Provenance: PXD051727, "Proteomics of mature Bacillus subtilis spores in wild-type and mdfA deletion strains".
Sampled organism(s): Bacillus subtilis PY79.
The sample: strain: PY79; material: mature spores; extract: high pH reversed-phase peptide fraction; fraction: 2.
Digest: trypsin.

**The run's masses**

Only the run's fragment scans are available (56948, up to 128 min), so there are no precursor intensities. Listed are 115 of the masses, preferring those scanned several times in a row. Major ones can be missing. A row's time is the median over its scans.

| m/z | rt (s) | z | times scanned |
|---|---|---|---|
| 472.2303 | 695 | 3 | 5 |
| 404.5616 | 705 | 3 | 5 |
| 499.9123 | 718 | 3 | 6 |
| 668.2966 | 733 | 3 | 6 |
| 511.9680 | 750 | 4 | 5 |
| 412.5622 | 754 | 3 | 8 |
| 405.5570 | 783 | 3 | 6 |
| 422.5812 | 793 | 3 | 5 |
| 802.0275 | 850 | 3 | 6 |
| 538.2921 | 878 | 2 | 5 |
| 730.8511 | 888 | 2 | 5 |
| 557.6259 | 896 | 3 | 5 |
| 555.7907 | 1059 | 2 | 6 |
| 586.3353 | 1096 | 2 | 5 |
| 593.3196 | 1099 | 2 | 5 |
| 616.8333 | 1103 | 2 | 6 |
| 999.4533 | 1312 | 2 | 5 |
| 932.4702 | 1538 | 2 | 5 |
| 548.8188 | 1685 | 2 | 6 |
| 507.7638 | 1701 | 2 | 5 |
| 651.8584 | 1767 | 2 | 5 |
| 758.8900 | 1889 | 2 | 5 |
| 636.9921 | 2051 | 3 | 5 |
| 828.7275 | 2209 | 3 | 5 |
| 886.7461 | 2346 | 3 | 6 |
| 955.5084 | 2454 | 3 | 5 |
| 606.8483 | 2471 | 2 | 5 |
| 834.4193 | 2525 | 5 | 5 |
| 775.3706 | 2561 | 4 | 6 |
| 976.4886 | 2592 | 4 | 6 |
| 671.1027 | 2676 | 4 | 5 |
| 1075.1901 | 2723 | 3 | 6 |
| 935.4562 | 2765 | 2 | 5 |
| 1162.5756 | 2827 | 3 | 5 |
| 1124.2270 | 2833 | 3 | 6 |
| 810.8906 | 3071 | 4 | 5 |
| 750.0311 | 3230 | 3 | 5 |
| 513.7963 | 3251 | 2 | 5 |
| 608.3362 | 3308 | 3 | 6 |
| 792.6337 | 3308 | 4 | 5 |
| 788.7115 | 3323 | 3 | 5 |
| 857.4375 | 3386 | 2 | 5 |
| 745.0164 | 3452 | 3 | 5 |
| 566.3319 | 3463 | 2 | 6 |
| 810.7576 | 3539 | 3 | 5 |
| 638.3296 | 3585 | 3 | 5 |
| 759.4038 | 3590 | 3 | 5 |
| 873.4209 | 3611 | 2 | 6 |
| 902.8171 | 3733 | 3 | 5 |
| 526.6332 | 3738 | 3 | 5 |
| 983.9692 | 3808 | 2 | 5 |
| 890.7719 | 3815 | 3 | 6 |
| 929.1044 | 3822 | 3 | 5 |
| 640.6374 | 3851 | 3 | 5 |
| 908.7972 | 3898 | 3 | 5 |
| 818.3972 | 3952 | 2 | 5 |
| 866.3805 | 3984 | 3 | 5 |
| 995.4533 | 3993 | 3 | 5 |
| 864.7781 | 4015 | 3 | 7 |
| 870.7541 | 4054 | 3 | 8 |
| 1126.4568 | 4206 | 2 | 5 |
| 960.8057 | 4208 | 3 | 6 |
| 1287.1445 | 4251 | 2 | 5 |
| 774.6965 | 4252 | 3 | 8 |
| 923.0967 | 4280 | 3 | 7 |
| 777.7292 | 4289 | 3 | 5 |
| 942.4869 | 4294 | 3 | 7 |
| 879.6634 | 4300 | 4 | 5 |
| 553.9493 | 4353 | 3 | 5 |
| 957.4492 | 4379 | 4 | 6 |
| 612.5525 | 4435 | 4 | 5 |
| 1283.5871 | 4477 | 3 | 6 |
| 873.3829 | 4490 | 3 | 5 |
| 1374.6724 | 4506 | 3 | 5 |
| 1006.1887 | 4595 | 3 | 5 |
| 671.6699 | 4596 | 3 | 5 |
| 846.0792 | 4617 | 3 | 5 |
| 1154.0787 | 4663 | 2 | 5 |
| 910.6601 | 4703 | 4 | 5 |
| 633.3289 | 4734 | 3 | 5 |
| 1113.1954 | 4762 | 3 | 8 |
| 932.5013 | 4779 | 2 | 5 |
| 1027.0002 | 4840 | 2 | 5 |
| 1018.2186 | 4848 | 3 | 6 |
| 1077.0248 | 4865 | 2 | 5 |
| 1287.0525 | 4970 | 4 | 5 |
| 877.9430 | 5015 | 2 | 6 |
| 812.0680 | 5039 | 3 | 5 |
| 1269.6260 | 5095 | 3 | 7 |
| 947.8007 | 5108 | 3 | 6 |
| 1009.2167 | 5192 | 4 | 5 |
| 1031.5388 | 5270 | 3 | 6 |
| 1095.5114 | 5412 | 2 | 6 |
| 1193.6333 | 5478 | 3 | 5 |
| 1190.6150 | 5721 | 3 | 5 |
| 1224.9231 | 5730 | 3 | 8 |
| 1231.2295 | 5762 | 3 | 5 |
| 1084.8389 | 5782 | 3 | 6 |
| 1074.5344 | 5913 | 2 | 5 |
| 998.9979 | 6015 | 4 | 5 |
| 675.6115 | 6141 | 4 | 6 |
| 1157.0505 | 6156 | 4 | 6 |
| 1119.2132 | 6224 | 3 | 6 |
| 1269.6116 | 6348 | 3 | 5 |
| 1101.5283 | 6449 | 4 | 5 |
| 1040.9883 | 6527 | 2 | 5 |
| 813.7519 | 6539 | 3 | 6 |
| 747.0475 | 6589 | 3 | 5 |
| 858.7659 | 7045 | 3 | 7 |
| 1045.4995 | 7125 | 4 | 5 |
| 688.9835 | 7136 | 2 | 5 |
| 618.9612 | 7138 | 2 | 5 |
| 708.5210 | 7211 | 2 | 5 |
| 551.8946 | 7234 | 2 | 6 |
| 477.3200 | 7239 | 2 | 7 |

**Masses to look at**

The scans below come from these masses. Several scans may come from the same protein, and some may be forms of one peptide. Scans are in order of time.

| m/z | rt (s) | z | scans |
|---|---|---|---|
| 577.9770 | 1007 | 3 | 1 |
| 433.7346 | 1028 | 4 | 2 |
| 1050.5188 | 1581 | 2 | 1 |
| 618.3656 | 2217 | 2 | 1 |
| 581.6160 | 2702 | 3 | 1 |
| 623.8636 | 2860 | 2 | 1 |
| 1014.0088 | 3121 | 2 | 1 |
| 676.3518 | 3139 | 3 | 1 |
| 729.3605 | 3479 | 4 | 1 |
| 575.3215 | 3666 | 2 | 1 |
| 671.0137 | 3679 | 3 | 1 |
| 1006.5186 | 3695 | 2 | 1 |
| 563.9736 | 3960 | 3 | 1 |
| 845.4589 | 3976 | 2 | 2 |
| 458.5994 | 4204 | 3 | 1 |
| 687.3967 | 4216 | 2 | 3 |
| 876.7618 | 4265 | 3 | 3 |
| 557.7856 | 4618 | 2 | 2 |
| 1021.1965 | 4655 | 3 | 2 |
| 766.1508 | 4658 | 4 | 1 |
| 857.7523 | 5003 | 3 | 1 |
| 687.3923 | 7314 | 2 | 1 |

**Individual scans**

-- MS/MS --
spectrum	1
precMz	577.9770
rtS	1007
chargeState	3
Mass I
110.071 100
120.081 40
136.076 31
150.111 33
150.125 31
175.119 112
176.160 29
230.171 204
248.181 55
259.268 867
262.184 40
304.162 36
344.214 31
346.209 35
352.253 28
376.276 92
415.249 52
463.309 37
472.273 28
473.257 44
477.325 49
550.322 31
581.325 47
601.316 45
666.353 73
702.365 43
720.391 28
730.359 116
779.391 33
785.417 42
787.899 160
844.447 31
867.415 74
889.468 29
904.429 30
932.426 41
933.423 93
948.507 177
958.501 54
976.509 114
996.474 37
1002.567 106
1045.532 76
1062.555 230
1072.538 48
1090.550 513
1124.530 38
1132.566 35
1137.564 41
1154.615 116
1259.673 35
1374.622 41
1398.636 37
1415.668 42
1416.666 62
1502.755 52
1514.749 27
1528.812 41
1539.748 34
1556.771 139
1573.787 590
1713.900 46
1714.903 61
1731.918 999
Peak annotations: [(175.12, "y1 +R"), (304.16, "y2 +E"), (1002.57, "y6"), (1259.67, "y8 +QE"), (344.21, "b1 +(tmt)-N"), (473.26, "b2 +E"), (601.32, "b3 +Q"), (730.36, "b4 +E"), (867.42, "b5 +H"), (996.47, "b6-H2O"), (702.37, "a4"), (1731.92, "prec"), (110.07, "imm. H"), (120.08, "imm. F"), (230.17, "whole tag")]
Proposed peptides:
  (tmt)-NEQEHFK(tmt)GER, 90%

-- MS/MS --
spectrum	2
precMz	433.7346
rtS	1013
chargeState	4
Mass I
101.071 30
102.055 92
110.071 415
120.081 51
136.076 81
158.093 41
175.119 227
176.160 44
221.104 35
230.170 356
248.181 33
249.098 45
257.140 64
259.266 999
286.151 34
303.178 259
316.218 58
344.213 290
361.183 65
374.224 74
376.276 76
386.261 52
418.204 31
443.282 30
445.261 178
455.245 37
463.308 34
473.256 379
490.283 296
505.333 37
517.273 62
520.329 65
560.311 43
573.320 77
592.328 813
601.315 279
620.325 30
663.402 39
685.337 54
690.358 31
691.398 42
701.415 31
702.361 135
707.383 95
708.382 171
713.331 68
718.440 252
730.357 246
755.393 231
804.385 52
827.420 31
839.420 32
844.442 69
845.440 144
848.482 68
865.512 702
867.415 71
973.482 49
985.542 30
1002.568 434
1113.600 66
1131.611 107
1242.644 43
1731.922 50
Same neutral mass as scan 1, in a different charge state and at about the same time. Shared peaks include scan 1's b1, b2, b3, b4, b5, y1 and y6.
Peak annotations: [(175.12, "y1 +R"), (361.18, "y3 +GE"), (718.44, "y4 +K(tmt)"), (865.51, "y5 +F"), (1002.57, "y6 +H"), (1131.61, "y7 +E"), (344.21, "b1 +(tmt)-N"), (473.26, "b2 +E"), (601.32, "b3 +Q"), (730.36, "b4 +E"), (867.42, "b5 +H"), (158.09, "y1-NH3"), (286.15, "y2-H2O"), (701.42, "y4-NH3"), (848.48, "y5-NH3"), (985.54, "y6-NH3"), (1113.60, "y7-H2O"), (1242.64, "y8-NH3"), (455.25, "b2-H2O"), (713.33, "b4-NH3"), (316.22, "a1"), (445.26, "a2"), (573.32, "a3"), (702.36, "a4"), (839.42, "a5"), (1731.92, "prec"), (505.33, "int FK(tmt)"), (691.40, "int FK(tmt)GE"), (101.07, "imm. Q"), (102.06, "imm. E"), (110.07, "imm. H"), (120.08, "imm. F"), (230.17, "whole tag")]
Proposed peptides:
  (tmt)-NEQEHFK(tmt)GER, 99%

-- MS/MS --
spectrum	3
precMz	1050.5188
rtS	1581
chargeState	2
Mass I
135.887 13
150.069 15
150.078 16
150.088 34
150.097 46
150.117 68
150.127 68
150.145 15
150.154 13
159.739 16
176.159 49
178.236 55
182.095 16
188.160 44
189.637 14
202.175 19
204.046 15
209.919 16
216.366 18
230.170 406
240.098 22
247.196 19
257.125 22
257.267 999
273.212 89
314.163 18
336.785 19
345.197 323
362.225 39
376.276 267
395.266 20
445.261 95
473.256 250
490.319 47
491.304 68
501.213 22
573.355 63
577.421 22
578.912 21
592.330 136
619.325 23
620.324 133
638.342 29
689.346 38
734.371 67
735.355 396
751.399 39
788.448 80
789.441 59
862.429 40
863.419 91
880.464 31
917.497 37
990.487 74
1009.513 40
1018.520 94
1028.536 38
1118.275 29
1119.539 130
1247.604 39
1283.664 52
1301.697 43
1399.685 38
Peak annotations: none made
Proposed peptides: unidentified

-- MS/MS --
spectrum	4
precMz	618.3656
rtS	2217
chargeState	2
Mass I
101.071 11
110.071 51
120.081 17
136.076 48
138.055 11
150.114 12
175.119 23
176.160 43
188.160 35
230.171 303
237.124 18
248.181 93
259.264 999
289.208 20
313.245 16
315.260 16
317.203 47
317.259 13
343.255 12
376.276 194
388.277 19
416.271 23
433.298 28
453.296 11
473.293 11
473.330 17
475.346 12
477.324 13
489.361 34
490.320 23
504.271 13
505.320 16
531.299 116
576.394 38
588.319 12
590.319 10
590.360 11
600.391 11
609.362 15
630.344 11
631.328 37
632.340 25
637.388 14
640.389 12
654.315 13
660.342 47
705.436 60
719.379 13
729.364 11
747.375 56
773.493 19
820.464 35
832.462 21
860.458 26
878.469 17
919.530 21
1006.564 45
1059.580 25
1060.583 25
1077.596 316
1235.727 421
Peak annotations: [(376.28, "y1 +K(tmt)"), (489.36, "y2 +L"), (576.39, "y3 +S"), (705.44, "y4 +E"), (820.46, "y5 +D"), (919.53, "y6 +V"), (317.20, "b1 +(tmt)-S"), (416.27, "b2 +V"), (531.30, "b3 +D"), (660.34, "b4 +E"), (747.38, "b5 +S"), (860.46, "b6 +L"), (729.36, "b5-H2O"), (289.21, "a1"), (388.28, "a2"), (719.38, "a5"), (832.46, "a6"), (609.36, "prec-H2O^2"), (1235.73, "prec"), (230.17, "whole tag")]
Proposed peptides:
  (tmt)-SVDESLK(tmt), 99%

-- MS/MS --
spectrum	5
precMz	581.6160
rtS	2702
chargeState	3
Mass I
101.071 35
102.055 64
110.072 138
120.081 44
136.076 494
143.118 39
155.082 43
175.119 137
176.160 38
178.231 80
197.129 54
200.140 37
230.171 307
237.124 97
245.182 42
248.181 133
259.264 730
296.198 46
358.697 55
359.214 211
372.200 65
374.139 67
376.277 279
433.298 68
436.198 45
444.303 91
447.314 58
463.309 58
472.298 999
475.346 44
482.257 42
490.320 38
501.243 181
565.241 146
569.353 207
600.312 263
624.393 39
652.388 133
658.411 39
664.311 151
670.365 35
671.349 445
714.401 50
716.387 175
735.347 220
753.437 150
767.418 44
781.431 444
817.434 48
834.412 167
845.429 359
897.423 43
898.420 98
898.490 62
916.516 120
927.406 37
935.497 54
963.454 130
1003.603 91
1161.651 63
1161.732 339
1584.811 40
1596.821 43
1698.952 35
Peak annotations: [(175.12, "y1 +R"), (436.20, "y3 +M(ox)N"), (565.24, "y4 +E"), (664.31, "y5 +V"), (735.35, "y6 +A"), (359.21, "b1 +(tmt)-E"), (472.30, "b2 +L"), (569.35, "b3 +P"), (716.39, "b4 +M(ox)"), (845.43, "b5 +E"), (372.20, "y3-CH4SO"), (501.24, "y4-CH4SO"), (600.31, "y5-CH4SO"), (671.35, "y6-CH4SO"), (834.41, "y7-CH4SO"), (963.45, "y8-CH4SO"), (652.39, "b4-CH4SO"), (781.43, "b5-CH4SO"), (444.30, "a2"), (817.43, "a5"), (374.14, "int PM(ox)E"), (102.06, "imm. E"), (136.08, "imm. Y"), (230.17, "whole tag")]
Proposed peptides:
  (tmt)-ELPM(ox)EYAVEM(ox)NR, 99%

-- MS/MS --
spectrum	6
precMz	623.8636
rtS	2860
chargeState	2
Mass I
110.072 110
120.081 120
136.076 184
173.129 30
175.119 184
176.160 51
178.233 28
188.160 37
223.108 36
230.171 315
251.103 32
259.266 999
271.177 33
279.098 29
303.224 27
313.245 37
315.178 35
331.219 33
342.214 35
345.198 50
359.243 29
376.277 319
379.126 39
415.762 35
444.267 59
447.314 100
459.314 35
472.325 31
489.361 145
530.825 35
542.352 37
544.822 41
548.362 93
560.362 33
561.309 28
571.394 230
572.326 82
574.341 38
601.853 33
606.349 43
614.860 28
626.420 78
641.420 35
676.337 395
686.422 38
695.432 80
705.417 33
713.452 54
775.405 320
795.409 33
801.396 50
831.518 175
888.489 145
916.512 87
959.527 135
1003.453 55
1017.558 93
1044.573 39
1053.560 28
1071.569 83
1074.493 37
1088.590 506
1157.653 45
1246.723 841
Peak annotations: [(175.12, "y1 +R"), (359.24, "y3 +AI"), (472.33, "y4 +I"), (571.39, "y5 +V"), (686.42, "y6 +D"), (916.51, "y8 +TE"), (331.22, "b1 +(tmt)-T"), (561.31, "b3 +TE"), (676.34, "b4 +D"), (775.41, "b5 +V"), (888.49, "b6 +I"), (959.53, "b7 +A"), (271.18, "y2-NH3"), (342.21, "y3-NH3"), (303.22, "a1"), (614.86, "prec-H2O^2"), (1246.72, "prec"), (230.17, "whole tag")]
Proposed peptides:
  (tmt)-TTEDVIAIR, 99%

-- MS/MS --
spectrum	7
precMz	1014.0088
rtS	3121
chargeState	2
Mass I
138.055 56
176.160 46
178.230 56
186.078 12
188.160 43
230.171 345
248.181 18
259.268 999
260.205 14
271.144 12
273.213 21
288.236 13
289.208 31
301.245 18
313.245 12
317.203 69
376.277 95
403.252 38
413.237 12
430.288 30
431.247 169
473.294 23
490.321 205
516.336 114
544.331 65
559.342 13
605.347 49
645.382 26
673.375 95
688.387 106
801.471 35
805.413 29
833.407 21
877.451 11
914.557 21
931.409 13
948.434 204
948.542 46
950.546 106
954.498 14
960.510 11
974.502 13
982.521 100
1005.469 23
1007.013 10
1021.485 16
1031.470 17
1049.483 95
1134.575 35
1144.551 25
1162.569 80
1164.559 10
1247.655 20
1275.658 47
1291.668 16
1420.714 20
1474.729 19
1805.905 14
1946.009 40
Peak annotations: [(376.28, "y1 +K(tmt)"), (490.32, "y2 +N"), (605.35, "y3 +D"), (317.20, "b1 +(tmt)-S"), (431.25, "b2 +N"), (544.33, "b3 +I"), (673.38, "b4 +E"), (833.41, "b5 +C(cam)"), (948.43, "b6 +D"), (1049.48, "b7 +T"), (1162.57, "b8 +L"), (1275.66, "b9 +I"), (473.29, "y2-NH3"), (688.39, "y4-CH4SO"), (801.47, "y5-CH4SO"), (914.56, "y6-CH4SO"), (413.24, "b2-H2O"), (931.41, "b6-NH3"), (1031.47, "b7-H2O"), (1144.55, "b8-H2O"), (289.21, "a1"), (403.25, "a2"), (516.34, "a3"), (645.38, "a4"), (805.41, "a5"), (1021.49, "a7"), (1134.58, "a8"), (1247.66, "a9"), (230.17, "whole tag")]
Proposed peptides:
  (tmt)-SNIEC(cam)DTLIM(ox)DNK(tmt), 99%

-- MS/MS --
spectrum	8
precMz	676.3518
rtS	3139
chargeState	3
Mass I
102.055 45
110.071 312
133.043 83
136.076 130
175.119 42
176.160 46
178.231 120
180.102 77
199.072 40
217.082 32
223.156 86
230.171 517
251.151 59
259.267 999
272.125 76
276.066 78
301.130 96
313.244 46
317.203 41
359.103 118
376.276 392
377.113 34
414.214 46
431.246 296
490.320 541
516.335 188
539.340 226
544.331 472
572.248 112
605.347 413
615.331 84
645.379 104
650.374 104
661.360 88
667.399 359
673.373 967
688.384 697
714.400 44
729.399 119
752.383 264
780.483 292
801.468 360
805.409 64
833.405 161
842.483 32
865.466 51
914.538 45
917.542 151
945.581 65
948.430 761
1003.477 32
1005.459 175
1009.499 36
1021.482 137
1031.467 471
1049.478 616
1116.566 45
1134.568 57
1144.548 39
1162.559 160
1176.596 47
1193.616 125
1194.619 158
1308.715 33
The same neutral mass as scan 7, in a different charge state and at about the same time. The peaks in common include scan 7's b4, b5, b6, b7, b8, y1, y2 and y3.
Peak annotations: [(376.28, "y1 +K(tmt)"), (490.32, "y2 +N"), (605.35, "y3 +D"), (752.38, "y4 +M(ox)"), (865.47, "y5 +I"), (1194.62, "y8 +DTL"), (317.20, "b1 +(tmt)-S"), (431.25, "b2 +N"), (544.33, "b3 +I"), (673.37, "b4 +E"), (833.41, "b5 +C(cam)"), (948.43, "b6 +D"), (1049.48, "b7 +T"), (1162.56, "b8 +L"), (688.38, "y4-CH4SO"), (801.47, "y5-CH4SO"), (1031.47, "b7-H2O"), (1144.55, "b8-H2O"), (516.34, "a3"), (645.38, "a4"), (805.41, "a5"), (1021.48, "a7"), (1134.57, "a8"), (199.07, "int DT-H2O"), (217.08, "int DT"), (276.07, "int C(cam)D"), (359.10, "int C(cam)DT-H2O"), (377.11, "int C(cam)DT"), (102.06, "imm. E"), (133.04, "imm. C(cam)"), (230.17, "whole tag")]
Proposed peptides:
  (tmt)-SNIEC(cam)DTLIM(ox)DNK(tmt), 90%

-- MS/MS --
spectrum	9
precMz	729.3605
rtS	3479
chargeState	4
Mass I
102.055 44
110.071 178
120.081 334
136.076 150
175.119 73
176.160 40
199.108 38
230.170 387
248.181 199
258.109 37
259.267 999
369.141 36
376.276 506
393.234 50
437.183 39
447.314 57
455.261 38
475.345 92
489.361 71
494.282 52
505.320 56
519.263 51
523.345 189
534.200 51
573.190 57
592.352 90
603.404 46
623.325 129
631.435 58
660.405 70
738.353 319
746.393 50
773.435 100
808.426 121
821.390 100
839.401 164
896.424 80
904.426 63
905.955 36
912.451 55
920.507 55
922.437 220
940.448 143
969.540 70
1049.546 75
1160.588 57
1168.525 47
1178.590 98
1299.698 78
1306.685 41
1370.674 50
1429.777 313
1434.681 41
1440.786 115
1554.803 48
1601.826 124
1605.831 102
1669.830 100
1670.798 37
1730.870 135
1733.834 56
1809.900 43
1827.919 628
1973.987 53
Peak annotations: [(376.28, "y1 +K(tmt)"), (523.35, "y2 +F"), (660.41, "y3 +H"), (1160.59, "y7"), (1429.78, "y9 +LR"), (1601.83, "y11 +GD"), (1730.87, "y12 +E"), (1827.92, "y13 +P"), (393.23, "b1 +(tmt)-Y"), (494.28, "b2 +T"), (623.33, "b3 +E"), (738.35, "b4 +D"), (839.40, "b5 +T"), (940.45, "b6 +T"), (1809.90, "y13-H2O"), (905.96, "y13-NH3^2"), (821.39, "b5-H2O"), (922.44, "b6-H2O"), (912.45, "a6"), (258.11, "int EQ"), (102.06, "imm. E"), (110.07, "imm. H"), (120.08, "imm. F"), (136.08, "imm. Y"), (230.17, "whole tag")]
Proposed peptides:
  (tmt)-YTEDTTFPEGDLRNEQEHFK(tmt), 99%

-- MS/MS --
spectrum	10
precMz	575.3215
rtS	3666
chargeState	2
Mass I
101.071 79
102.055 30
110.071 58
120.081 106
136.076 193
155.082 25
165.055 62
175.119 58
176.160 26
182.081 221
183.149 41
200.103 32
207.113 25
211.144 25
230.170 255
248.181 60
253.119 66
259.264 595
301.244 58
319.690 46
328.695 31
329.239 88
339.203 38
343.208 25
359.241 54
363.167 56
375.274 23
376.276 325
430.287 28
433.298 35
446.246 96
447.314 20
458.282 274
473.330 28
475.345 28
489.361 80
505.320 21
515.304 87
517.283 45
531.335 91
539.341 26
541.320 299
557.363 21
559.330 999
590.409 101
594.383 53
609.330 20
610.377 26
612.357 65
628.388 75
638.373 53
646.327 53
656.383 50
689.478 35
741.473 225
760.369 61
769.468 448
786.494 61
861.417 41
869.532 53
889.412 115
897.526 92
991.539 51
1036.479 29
Peak annotations: [(182.08, "y1 +Y"), (253.12, "y2 +A"), (329.24, "b1 +(tmt)-V"), (458.28, "b2 +E"), (559.33, "b3 +T"), (656.38, "b4 +P"), (769.47, "b5 +L"), (897.53, "b6 +Q"), (363.17, "y3-H2O"), (541.32, "b3-H2O"), (638.37, "b4-H2O"), (301.24, "a1"), (430.29, "a2"), (531.34, "a3"), (628.39, "a4"), (741.47, "a5"), (869.53, "a6"), (183.15, "int PL-CO"), (200.10, "int QA"), (211.14, "int PL"), (339.20, "int PLQ"), (101.07, "imm. Q"), (102.06, "imm. E"), (136.08, "imm. Y"), (230.17, "whole tag")]
Proposed peptides:
  (tmt)-VETPLQAY, 99%

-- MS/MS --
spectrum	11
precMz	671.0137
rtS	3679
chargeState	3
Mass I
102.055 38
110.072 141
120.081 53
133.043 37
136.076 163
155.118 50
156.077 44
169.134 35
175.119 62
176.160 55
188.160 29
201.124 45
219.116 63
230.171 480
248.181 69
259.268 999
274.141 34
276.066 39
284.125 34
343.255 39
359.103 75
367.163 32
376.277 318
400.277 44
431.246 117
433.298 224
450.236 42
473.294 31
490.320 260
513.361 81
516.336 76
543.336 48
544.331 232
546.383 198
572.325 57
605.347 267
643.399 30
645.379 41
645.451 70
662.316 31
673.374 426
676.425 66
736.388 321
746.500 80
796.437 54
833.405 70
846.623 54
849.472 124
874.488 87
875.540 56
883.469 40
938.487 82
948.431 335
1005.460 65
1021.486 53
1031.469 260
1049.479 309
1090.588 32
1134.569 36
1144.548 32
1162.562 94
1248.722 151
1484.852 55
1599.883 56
Relative to scan 7, this peptide measures about 15.98 Da lighter. Recurring here: scan 7's b4, b5, b6, b7, b8, y1, y2 and y3.
Peak annotations: [(376.28, "y1 +K(tmt)"), (490.32, "y2 +N"), (605.35, "y3 +D"), (736.39, "y4 +M"), (849.47, "y5 +I"), (431.25, "b2 +(tmt)-SN"), (544.33, "b3 +I"), (673.37, "b4 +E"), (833.41, "b5 +C(cam)"), (948.43, "b6 +D"), (1049.48, "b7 +T"), (1162.56, "b8 +L"), (473.29, "y2-NH3"), (1031.47, "b7-H2O"), (1144.55, "b8-H2O"), (516.34, "a3"), (645.38, "a4"), (1021.49, "a7"), (1134.57, "a8"), (276.07, "int C(cam)D"), (102.06, "imm. E"), (133.04, "imm. C(cam)"), (230.17, "whole tag")]
Proposed peptides:
  (tmt)-SNIEC(cam)DTLIMDNK(tmt), 99%

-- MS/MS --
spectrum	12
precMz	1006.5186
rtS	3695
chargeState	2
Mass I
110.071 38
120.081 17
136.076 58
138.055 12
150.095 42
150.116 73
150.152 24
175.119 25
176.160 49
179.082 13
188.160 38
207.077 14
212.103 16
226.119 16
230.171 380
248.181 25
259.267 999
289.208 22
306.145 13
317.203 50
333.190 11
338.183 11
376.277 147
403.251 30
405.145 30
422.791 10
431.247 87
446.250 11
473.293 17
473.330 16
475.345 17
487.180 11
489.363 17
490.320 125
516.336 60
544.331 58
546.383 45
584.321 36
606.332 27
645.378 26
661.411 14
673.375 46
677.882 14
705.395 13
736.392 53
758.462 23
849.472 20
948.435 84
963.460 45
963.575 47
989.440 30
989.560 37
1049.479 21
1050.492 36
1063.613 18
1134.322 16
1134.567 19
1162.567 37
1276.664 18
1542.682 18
Peak annotations: [(376.28, "y1 +K(tmt)"), (490.32, "y2 +N"), (736.39, "y4 +MD"), (849.47, "y5 +I"), (1063.61, "y7 +TL"), (317.20, "b1 +(tmt)-S"), (431.25, "b2 +N"), (544.33, "b3 +I"), (673.38, "b4 +E"), (948.44, "b6 +C(cam)D"), (1049.48, "b7 +T"), (1162.57, "b8 +L"), (473.29, "y2-NH3"), (289.21, "a1"), (403.25, "a2"), (516.34, "a3"), (645.38, "a4"), (1134.57, "a8"), (230.17, "whole tag")]
Proposed peptides:
  (tmt)-SNIEC(cam)DTLIMDNK(tmt) isolated at M+1, 99%

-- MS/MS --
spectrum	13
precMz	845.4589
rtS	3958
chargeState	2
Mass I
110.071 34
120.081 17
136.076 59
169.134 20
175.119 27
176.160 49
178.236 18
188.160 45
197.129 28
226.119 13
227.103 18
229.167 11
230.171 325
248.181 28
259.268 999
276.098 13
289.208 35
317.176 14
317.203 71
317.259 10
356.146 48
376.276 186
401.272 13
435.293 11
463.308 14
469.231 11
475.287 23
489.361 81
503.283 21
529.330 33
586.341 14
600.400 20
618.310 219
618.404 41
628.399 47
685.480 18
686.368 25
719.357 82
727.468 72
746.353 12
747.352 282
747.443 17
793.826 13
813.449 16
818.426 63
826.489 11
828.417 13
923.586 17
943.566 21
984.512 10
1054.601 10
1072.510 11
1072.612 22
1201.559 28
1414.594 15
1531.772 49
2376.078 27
Peak annotations: [(376.28, "y1 +K(tmt)"), (489.36, "y2 +I"), (618.40, "y3 +E"), (747.44, "y4 +E"), (943.57, "y6 +VP"), (1072.61, "y7 +E"), (317.20, "b1 +(tmt)-S"), (503.28, "b2 +W"), (618.31, "b3 +D"), (747.35, "b4 +E"), (1072.51, "b7 +VPE"), (1201.56, "b8 +E"), (826.49, "y5-H2O"), (1054.60, "y7-H2O"), (828.42, "b5-H2O"), (289.21, "a1"), (475.29, "a2"), (719.36, "a4"), (356.15, "int PEE"), (469.23, "int PEEI"), (230.17, "whole tag")]
Proposed peptides:
  (tmt)-SWDEVPEEIK(tmt), 99%

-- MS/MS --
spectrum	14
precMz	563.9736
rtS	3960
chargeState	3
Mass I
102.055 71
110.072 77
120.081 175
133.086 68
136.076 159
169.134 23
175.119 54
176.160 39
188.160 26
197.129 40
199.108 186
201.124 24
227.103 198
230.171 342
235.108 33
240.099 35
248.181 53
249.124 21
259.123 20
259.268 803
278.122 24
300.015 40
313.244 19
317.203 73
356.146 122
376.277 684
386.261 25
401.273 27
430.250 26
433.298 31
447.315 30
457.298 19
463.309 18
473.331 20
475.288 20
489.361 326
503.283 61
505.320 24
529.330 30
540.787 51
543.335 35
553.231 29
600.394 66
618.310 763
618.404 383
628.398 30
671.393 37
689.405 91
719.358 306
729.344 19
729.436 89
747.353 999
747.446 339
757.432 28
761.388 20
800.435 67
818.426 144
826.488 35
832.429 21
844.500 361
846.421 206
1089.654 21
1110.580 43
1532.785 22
The same neutral mass as scan 13, in a different charge state and at about the same time. Recurring here: scan 13's b1, b2, b3, b4, y1, y2, y3 and y4.
Peak annotations: [(376.28, "y1 +K(tmt)"), (489.36, "y2 +I"), (618.40, "y3 +E"), (747.45, "y4 +E"), (844.50, "y5 +P"), (317.20, "b1 +(tmt)-S"), (503.28, "b2 +W"), (618.31, "b3 +D"), (747.35, "b4 +E"), (846.42, "b5 +V"), (600.39, "y3-H2O"), (729.44, "y4-H2O"), (826.49, "y5-H2O"), (729.34, "b4-H2O"), (475.29, "a2"), (719.36, "a4"), (818.43, "a5"), (169.13, "int VP-CO"), (197.13, "int VP"), (199.11, "int PE-CO"), (227.10, "int PE"), (356.15, "int PEE"), (102.06, "imm. E"), (230.17, "whole tag")]
Proposed peptides:
  (tmt)-SWDEVPEEIK(tmt), 99%

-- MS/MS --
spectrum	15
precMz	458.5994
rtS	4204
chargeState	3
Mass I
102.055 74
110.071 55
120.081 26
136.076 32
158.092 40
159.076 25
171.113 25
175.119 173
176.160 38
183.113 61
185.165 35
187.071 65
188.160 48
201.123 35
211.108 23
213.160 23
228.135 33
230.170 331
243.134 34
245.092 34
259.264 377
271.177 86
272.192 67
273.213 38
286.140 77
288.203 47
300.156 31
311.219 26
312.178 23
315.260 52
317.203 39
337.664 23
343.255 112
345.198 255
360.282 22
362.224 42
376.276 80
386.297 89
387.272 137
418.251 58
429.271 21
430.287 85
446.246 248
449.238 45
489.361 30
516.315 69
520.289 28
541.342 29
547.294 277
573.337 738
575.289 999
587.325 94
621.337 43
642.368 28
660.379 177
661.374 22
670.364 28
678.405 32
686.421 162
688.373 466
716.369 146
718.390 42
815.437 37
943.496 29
Peak annotations: [(175.12, "y1 +R"), (288.20, "y2 +L"), (387.27, "y3 +V"), (516.32, "y4 +E"), (573.34, "y5 +G"), (686.42, "y6 +I"), (317.20, "b1 +(tmt)-S"), (446.25, "b2 +E"), (575.29, "b3 +E"), (688.37, "b4 +L"), (158.09, "y1-NH3"), (271.18, "y2-NH3"), (520.29, "y9-H2O^2"), (670.36, "b4-H2O"), (418.25, "a2"), (547.29, "a3"), (660.38, "a4"), (159.08, "int GE-CO"), (171.11, "int IG"), (185.17, "int VL-CO"), (187.07, "int GE"), (213.16, "int VL"), (243.13, "int EL"), (286.14, "int GEV"), (300.16, "int IGE"), (102.06, "imm. E"), (230.17, "whole tag")]
Proposed peptides:
  (tmt)-SEELIGEVLR, 99%

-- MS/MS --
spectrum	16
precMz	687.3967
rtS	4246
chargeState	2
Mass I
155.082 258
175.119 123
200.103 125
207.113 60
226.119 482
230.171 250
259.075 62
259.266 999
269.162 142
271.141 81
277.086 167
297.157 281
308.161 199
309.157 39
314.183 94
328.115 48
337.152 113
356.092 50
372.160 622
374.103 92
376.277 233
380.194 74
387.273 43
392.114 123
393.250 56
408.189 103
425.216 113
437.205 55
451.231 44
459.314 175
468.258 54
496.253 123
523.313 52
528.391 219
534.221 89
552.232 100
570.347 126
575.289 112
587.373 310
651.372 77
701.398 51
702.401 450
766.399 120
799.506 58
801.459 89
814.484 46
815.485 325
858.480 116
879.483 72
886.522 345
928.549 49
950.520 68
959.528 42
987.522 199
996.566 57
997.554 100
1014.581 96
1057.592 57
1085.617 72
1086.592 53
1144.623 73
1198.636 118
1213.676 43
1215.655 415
The same neutral mass as scan 15, at another charge. Recurring here: that scan's b3, y1 and y3.
Peak annotations: [(175.12, "y1 +R"), (387.27, "y3 +VL"), (799.51, "y7"), (928.55, "y8 +E"), (1057.59, "y9 +E"), (575.29, "b3 +(tmt)-SEE"), (801.46, "b5 +LI"), (858.48, "b6 +G"), (987.52, "b7 +E"), (1086.59, "b8 +V"), (959.53, "a7"), (230.17, "whole tag")]
Proposed peptides:
  (tmt)-SEELIGEVLR, 90%

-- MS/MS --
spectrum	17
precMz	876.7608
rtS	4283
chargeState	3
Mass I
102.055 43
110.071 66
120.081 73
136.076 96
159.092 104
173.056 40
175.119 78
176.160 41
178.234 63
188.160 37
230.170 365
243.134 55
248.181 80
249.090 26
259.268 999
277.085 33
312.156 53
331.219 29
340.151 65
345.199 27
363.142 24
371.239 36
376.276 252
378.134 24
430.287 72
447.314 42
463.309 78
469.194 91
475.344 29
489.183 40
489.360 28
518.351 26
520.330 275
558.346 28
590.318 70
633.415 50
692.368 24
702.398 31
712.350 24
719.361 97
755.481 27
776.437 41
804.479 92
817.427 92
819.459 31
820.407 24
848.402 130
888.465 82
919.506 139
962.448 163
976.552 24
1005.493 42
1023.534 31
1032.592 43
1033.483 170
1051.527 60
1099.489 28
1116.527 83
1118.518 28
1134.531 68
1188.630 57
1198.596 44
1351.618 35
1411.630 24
Peak annotations: [(376.28, "y1 +K(tmt)"), (463.31, "y2 +S"), (520.33, "y3 +G"), (633.42, "y4 +I"), (804.48, "y6 +GN"), (919.51, "y7 +D"), (1032.59, "y8 +I"), (331.22, "b1 +(tmt)-T"), (430.29, "b2 +V"), (590.32, "b3 +C(cam)"), (719.36, "b4 +E"), (848.40, "b5 +E"), (962.45, "b6 +N"), (1033.48, "b7 +A"), (1134.53, "b8 +T"), (1116.53, "b8-H2O"), (820.41, "a5"), (1005.49, "a7"), (378.13, "int TM(ox)E"), (102.06, "imm. E"), (159.09, "imm. W"), (230.17, "whole tag")]
Proposed peptides:
  (tmt)-TVC(cam)EENATM(ox)EWIDGNIGSK(tmt), 98%

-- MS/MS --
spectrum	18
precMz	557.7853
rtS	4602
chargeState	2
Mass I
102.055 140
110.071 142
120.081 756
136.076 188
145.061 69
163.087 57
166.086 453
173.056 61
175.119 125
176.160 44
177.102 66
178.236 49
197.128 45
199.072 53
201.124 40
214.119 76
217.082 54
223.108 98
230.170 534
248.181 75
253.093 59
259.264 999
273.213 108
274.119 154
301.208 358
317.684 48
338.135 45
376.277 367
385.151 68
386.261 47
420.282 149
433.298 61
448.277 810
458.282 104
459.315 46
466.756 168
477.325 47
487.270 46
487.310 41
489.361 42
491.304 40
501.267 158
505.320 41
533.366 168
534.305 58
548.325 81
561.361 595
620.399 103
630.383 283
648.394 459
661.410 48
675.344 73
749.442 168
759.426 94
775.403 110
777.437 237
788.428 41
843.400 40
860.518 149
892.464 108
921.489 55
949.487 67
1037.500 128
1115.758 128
Peak annotations: [(166.09, "y1 +F"), (223.11, "y2 +G"), (338.14, "y3 +N(deam)"), (301.21, "b1 +(tmt)-A"), (448.28, "b2 +F"), (561.36, "b3 +L"), (648.39, "b4 +S"), (777.44, "b5 +E"), (892.46, "b6 +N(deam)"), (949.49, "b7 +G"), (630.38, "b4-H2O"), (759.43, "b5-H2O"), (273.21, "a1"), (420.28, "a2"), (533.37, "a3"), (620.40, "a4"), (749.44, "a5"), (921.49, "a7"), (145.06, "int N(deam)G-CO"), (173.06, "int N(deam)G"), (199.07, "int SE-H2O"), (201.12, "int LS"), (217.08, "int SE"), (102.06, "imm. E"), (120.08, "imm. F"), (230.17, "whole tag")]
Proposed peptides:
  (tmt)-AFLSEN(deam)GF, 99%

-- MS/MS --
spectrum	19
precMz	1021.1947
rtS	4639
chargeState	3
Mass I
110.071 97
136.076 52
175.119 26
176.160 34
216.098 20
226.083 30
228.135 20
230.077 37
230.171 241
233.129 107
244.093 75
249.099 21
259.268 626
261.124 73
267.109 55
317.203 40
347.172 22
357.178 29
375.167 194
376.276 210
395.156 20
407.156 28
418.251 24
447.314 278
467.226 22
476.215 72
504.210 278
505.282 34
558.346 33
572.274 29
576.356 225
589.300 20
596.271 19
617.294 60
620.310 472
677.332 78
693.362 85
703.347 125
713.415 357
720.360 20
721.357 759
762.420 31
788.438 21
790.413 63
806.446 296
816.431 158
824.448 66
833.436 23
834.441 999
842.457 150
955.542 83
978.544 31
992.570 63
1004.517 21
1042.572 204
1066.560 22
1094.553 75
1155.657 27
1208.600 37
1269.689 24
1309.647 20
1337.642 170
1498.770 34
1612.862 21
Peak annotations: [(376.28, "y1 +K(tmt)"), (447.31, "y2 +A"), (576.36, "y3 +E"), (713.42, "y4 +H"), (842.46, "y5 +E"), (955.54, "y6 +L"), (1042.57, "y7 +S"), (1155.66, "y8 +I"), (1498.77, "y11 +NDN"), (317.20, "b1 +(tmt)-S"), (418.25, "b2 +T"), (505.28, "b3 +S"), (620.31, "b4 +D"), (721.36, "b5 +T"), (834.44, "b6 +I"), (1094.55, "b8 +PY"), (1208.60, "b9 +N"), (1337.64, "b10 +E"), (558.35, "y3-H2O"), (824.45, "y5-H2O"), (703.35, "b5-H2O"), (816.43, "b6-H2O"), (693.36, "a5"), (806.45, "a6"), (1066.56, "a8"), (1309.65, "a10"), (216.10, "int NE-CO"), (226.08, "int NE-H2O"), (228.14, "int LN"), (230.08, "int ND"), (233.13, "int PY-CO"), (244.09, "int NE"), (249.10, "int EH-H2O"), (261.12, "int PY"), (267.11, "int EH"), (357.18, "int NEI"), (375.17, "int PYN"), (407.16, "int YNE"), (467.23, "int SLEH"), (504.21, "int PYNE"), (617.29, "int PYNEI"), (110.07, "imm. H"), (136.08, "imm. Y"), (230.17, "whole tag")]
Proposed peptides:
  (tmt)-STSDTIPYNEILNDNISLEHEAK(tmt), 99%

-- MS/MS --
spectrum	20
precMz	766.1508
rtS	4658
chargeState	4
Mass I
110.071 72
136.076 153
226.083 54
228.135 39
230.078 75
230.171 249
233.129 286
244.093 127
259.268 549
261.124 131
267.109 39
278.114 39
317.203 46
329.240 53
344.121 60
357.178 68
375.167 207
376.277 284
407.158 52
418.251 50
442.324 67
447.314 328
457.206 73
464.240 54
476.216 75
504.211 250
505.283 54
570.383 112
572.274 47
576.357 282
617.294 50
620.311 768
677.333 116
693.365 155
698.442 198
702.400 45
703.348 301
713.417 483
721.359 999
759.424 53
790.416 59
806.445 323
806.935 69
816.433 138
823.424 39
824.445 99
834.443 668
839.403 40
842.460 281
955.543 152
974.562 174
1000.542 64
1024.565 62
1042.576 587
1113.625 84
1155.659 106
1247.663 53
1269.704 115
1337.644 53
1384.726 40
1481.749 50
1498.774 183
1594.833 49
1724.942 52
Same neutral mass as scan 19, at another charge and at about the same time. Shared peaks include that scan's y2, y3, y4, y5, y6, y7, y8 and y11.
Peak annotations: [(376.28, "y1 +K(tmt)"), (447.31, "y2 +A"), (576.36, "y3 +E"), (713.42, "y4 +H"), (842.46, "y5 +E"), (955.54, "y6 +L"), (1042.58, "y7 +S"), (1155.66, "y8 +I"), (1269.70, "y9 +N"), (1384.73, "y10 +D"), (1498.77, "y11 +N"), (1724.94, "y13 +IL"), (317.20, "b1 +(tmt)-S"), (418.25, "b2 +T"), (505.28, "b3 +S"), (620.31, "b4 +D"), (721.36, "b5 +T"), (834.44, "b6 +I"), (1337.64, "b10"), (824.45, "y5-H2O"), (1024.57, "y7-H2O"), (1481.75, "y11-NH3"), (1594.83, "y12-NH3"), (703.35, "b5-H2O"), (816.43, "b6-H2O"), (693.37, "a5"), (806.45, "a6"), (226.08, "int NE-H2O"), (228.14, "int LN"), (230.08, "int ND"), (233.13, "int PY-CO"), (244.09, "int NE"), (261.12, "int PY"), (267.11, "int EH"), (278.11, "int YN"), (344.12, "int NDN"), (357.18, "int NEI"), (375.17, "int PYN"), (407.16, "int YNE"), (457.21, "int LNDN"), (504.21, "int PYNE"), (617.29, "int PYNEI"), (110.07, "imm. H"), (136.08, "imm. Y"), (230.17, "whole tag")]
Proposed peptides:
  (tmt)-STSDTIPYNEILNDNISLEHEAK(tmt), 99%

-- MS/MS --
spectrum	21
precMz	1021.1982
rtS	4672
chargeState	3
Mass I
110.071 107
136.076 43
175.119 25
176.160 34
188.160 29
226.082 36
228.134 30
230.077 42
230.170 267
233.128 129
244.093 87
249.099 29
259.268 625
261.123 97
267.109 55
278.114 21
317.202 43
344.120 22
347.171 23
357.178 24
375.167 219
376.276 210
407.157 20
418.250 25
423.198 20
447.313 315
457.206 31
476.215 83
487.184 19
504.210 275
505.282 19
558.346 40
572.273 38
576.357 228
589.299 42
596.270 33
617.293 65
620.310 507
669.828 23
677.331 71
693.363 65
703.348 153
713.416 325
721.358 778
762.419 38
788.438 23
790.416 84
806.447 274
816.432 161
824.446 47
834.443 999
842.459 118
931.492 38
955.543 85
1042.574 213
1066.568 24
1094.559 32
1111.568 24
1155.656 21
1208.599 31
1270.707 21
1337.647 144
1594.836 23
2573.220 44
Same neutral mass as scan 20, in a different charge state and at about the same time. The peaks in common include that scan's y1, y2, y3, y4, y5, y6, y7 and y8.
Peak annotations: [(376.28, "y1 +K(tmt)"), (447.31, "y2 +A"), (576.36, "y3 +E"), (713.42, "y4 +H"), (842.46, "y5 +E"), (955.54, "y6 +L"), (1042.57, "y7 +S"), (1155.66, "y8 +I"), (317.20, "b1 +(tmt)-S"), (418.25, "b2 +T"), (505.28, "b3 +S"), (620.31, "b4 +D"), (721.36, "b5 +T"), (834.44, "b6 +I"), (931.49, "b7 +P"), (1094.56, "b8 +Y"), (1208.60, "b9 +N"), (1337.65, "b10 +E"), (558.35, "y3-H2O"), (824.45, "y5-H2O"), (1594.84, "y12-NH3"), (703.35, "b5-H2O"), (816.43, "b6-H2O"), (693.36, "a5"), (806.45, "a6"), (1066.57, "a8"), (226.08, "int NE-H2O"), (228.13, "int LN"), (230.08, "int ND"), (233.13, "int PY-CO"), (244.09, "int NE"), (249.10, "int EH-H2O"), (261.12, "int PY"), (267.11, "int EH"), (278.11, "int YN"), (344.12, "int NDN"), (357.18, "int NEI"), (375.17, "int PYN"), (407.16, "int YNE"), (457.21, "int LNDN"), (504.21, "int PYNE"), (617.29, "int PYNEI"), (110.07, "imm. H"), (136.08, "imm. Y"), (230.17, "whole tag")]
Proposed peptides:
  (tmt)-STSDTIPYNEILNDNISLEHEAK(tmt), 99%

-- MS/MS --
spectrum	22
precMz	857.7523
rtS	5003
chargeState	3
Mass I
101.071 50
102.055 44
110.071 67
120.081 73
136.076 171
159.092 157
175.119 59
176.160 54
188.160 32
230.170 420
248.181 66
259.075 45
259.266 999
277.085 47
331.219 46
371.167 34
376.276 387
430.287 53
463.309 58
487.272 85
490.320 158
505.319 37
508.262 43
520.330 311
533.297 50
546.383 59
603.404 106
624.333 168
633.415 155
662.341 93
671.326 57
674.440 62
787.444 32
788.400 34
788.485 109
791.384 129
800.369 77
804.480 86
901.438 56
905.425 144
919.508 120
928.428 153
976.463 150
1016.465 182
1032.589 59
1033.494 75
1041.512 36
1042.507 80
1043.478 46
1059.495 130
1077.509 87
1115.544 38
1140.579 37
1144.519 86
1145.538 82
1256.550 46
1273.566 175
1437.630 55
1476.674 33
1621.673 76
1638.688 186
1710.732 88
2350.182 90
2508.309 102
Against scan 17, the neutral mass is about 57.03 Da lighter. Recurring here: scan 17's b2, y1, y2, y3, y4, y6, y7 and y8. Moved by the same mass: that scan's b3 to 533.30, b4 to 662.34, b5 to 791.38, b6 to 905.43, b7 to 976.46.
Peak annotations: [(376.28, "y1 +K(tmt)"), (463.31, "y2 +S"), (520.33, "y3 +G"), (633.42, "y4 +I"), (804.48, "y6 +GN"), (919.51, "y7 +D"), (1032.59, "y8 +I"), (331.22, "b1 +(tmt)-T"), (430.29, "b2 +V"), (533.30, "b3 +C"), (662.34, "b4 +E"), (791.38, "b5 +E"), (905.43, "b6 +N"), (976.46, "b7 +A"), (1077.51, "b8 +T"), (1059.50, "b8-H2O"), (102.06, "imm. E"), (159.09, "imm. W"), (230.17, "whole tag")]
Proposed peptides:
  (tmt)-TVCEENATM(ox)EWIDGNIGSK(tmt), 85%
  (tmt)-TVCEENATMEW(ox)IDGNIGSK(tmt), 10%
The site of the modification is ambiguous.

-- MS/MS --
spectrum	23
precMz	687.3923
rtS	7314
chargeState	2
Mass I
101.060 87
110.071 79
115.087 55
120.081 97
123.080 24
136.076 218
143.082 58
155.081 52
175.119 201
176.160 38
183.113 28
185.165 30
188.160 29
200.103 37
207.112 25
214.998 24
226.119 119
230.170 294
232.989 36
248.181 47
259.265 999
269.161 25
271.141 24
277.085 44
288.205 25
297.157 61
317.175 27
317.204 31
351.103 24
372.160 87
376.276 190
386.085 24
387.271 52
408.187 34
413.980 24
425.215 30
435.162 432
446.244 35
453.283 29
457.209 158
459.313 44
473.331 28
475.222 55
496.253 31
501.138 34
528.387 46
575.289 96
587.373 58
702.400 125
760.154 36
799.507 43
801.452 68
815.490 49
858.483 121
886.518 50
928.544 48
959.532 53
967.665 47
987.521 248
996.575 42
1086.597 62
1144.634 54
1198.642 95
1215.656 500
Same neutral mass as scan 15, at another charge, but 52 min later. Recurring here: scan 15's b1, b2, b3, y1, y2 and y3.
Peak annotations: [(175.12, "y1 +R"), (288.21, "y2 +L"), (387.27, "y3 +V"), (799.51, "y7"), (928.54, "y8 +E"), (317.20, "b1 +(tmt)-S"), (446.24, "b2 +E"), (575.29, "b3 +E"), (801.45, "b5 +LI"), (858.48, "b6 +G"), (987.52, "b7 +E"), (1086.60, "b8 +V"), (959.53, "a7"), (230.17, "whole tag")]
Proposed peptides:
  (tmt)-SEELIGEVLR, 90%

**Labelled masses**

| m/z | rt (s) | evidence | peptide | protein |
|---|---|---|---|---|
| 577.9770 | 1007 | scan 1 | (tmt)-NEQEHFK(tmt)GER | iolS |
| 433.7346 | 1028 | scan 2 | (tmt)-NEQEHFK(tmt)GER | iolS |
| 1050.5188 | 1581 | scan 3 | unknown | - |
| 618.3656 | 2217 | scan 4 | (tmt)-SVDESLK(tmt) | iolS |
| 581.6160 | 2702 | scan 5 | (tmt)-ELPM(ox)EYAVEM(ox)NR | sufB |
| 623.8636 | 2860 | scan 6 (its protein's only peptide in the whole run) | (tmt)-TTEDVIAIR | yqjP (rests on one peptide) |
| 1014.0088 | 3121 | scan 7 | (tmt)-SNIEC(cam)DTLIM(ox)DNK(tmt) | sufB |
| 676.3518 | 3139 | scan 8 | (tmt)-SNIEC(cam)DTLIM(ox)DNK(tmt) | sufB |
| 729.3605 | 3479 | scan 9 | (tmt)-YTEDTTFPEGDLRNEQEHFK(tmt) | iolS |
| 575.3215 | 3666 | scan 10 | (tmt)-VETPLQAY | sufB |
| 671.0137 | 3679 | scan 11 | (tmt)-SNIEC(cam)DTLIMDNK(tmt) | sufB |
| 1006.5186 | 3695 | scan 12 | (tmt)-SNIEC(cam)DTLIMDNK(tmt) isolated at M+1 | sufB |
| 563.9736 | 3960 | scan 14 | (tmt)-SWDEVPEEIK(tmt) | sufB |
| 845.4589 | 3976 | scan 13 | (tmt)-SWDEVPEEIK(tmt) | sufB |
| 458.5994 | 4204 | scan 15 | (tmt)-SEELIGEVLR | iolS |
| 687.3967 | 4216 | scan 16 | (tmt)-SEELIGEVLR | iolS |
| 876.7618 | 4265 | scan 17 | (tmt)-TVC(cam)EENATM(ox)EWIDGNIGSK(tmt) | sufB |
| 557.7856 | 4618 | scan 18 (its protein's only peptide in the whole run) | (tmt)-AFLSEN(deam)GF | ribE (rests on one peptide) |
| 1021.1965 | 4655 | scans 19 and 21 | (tmt)-STSDTIPYNEILNDNISLEHEAK(tmt) | sufB |
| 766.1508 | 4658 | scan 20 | (tmt)-STSDTIPYNEILNDNISLEHEAK(tmt) | sufB |
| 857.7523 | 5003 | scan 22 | (tmt)-TVCEENATM(ox)EWIDGNIGSK(tmt) (site uncertain) | sufB |
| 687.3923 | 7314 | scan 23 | (tmt)-SEELIGEVLR | iolS |

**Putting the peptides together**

- Scans 1, 2, 4, 9, 15, 16 and 23: 4 peptides of Aldo-keto reductase IolS (iolS, P46336). These scans cover residues 63-72, 106-112 and 215-237 of its 310 residues.
- Scans 5, 7, 8, 10, 11, 12, 13, 14, 17, 19, 20, 21 and 22: 6 peptides of Iron-sulfur cluster assembly protein SufB (sufB, O32162). These scans cover residues 91-100, 194-201, 276-294, 371-406 and 443-454 of its 465 residues.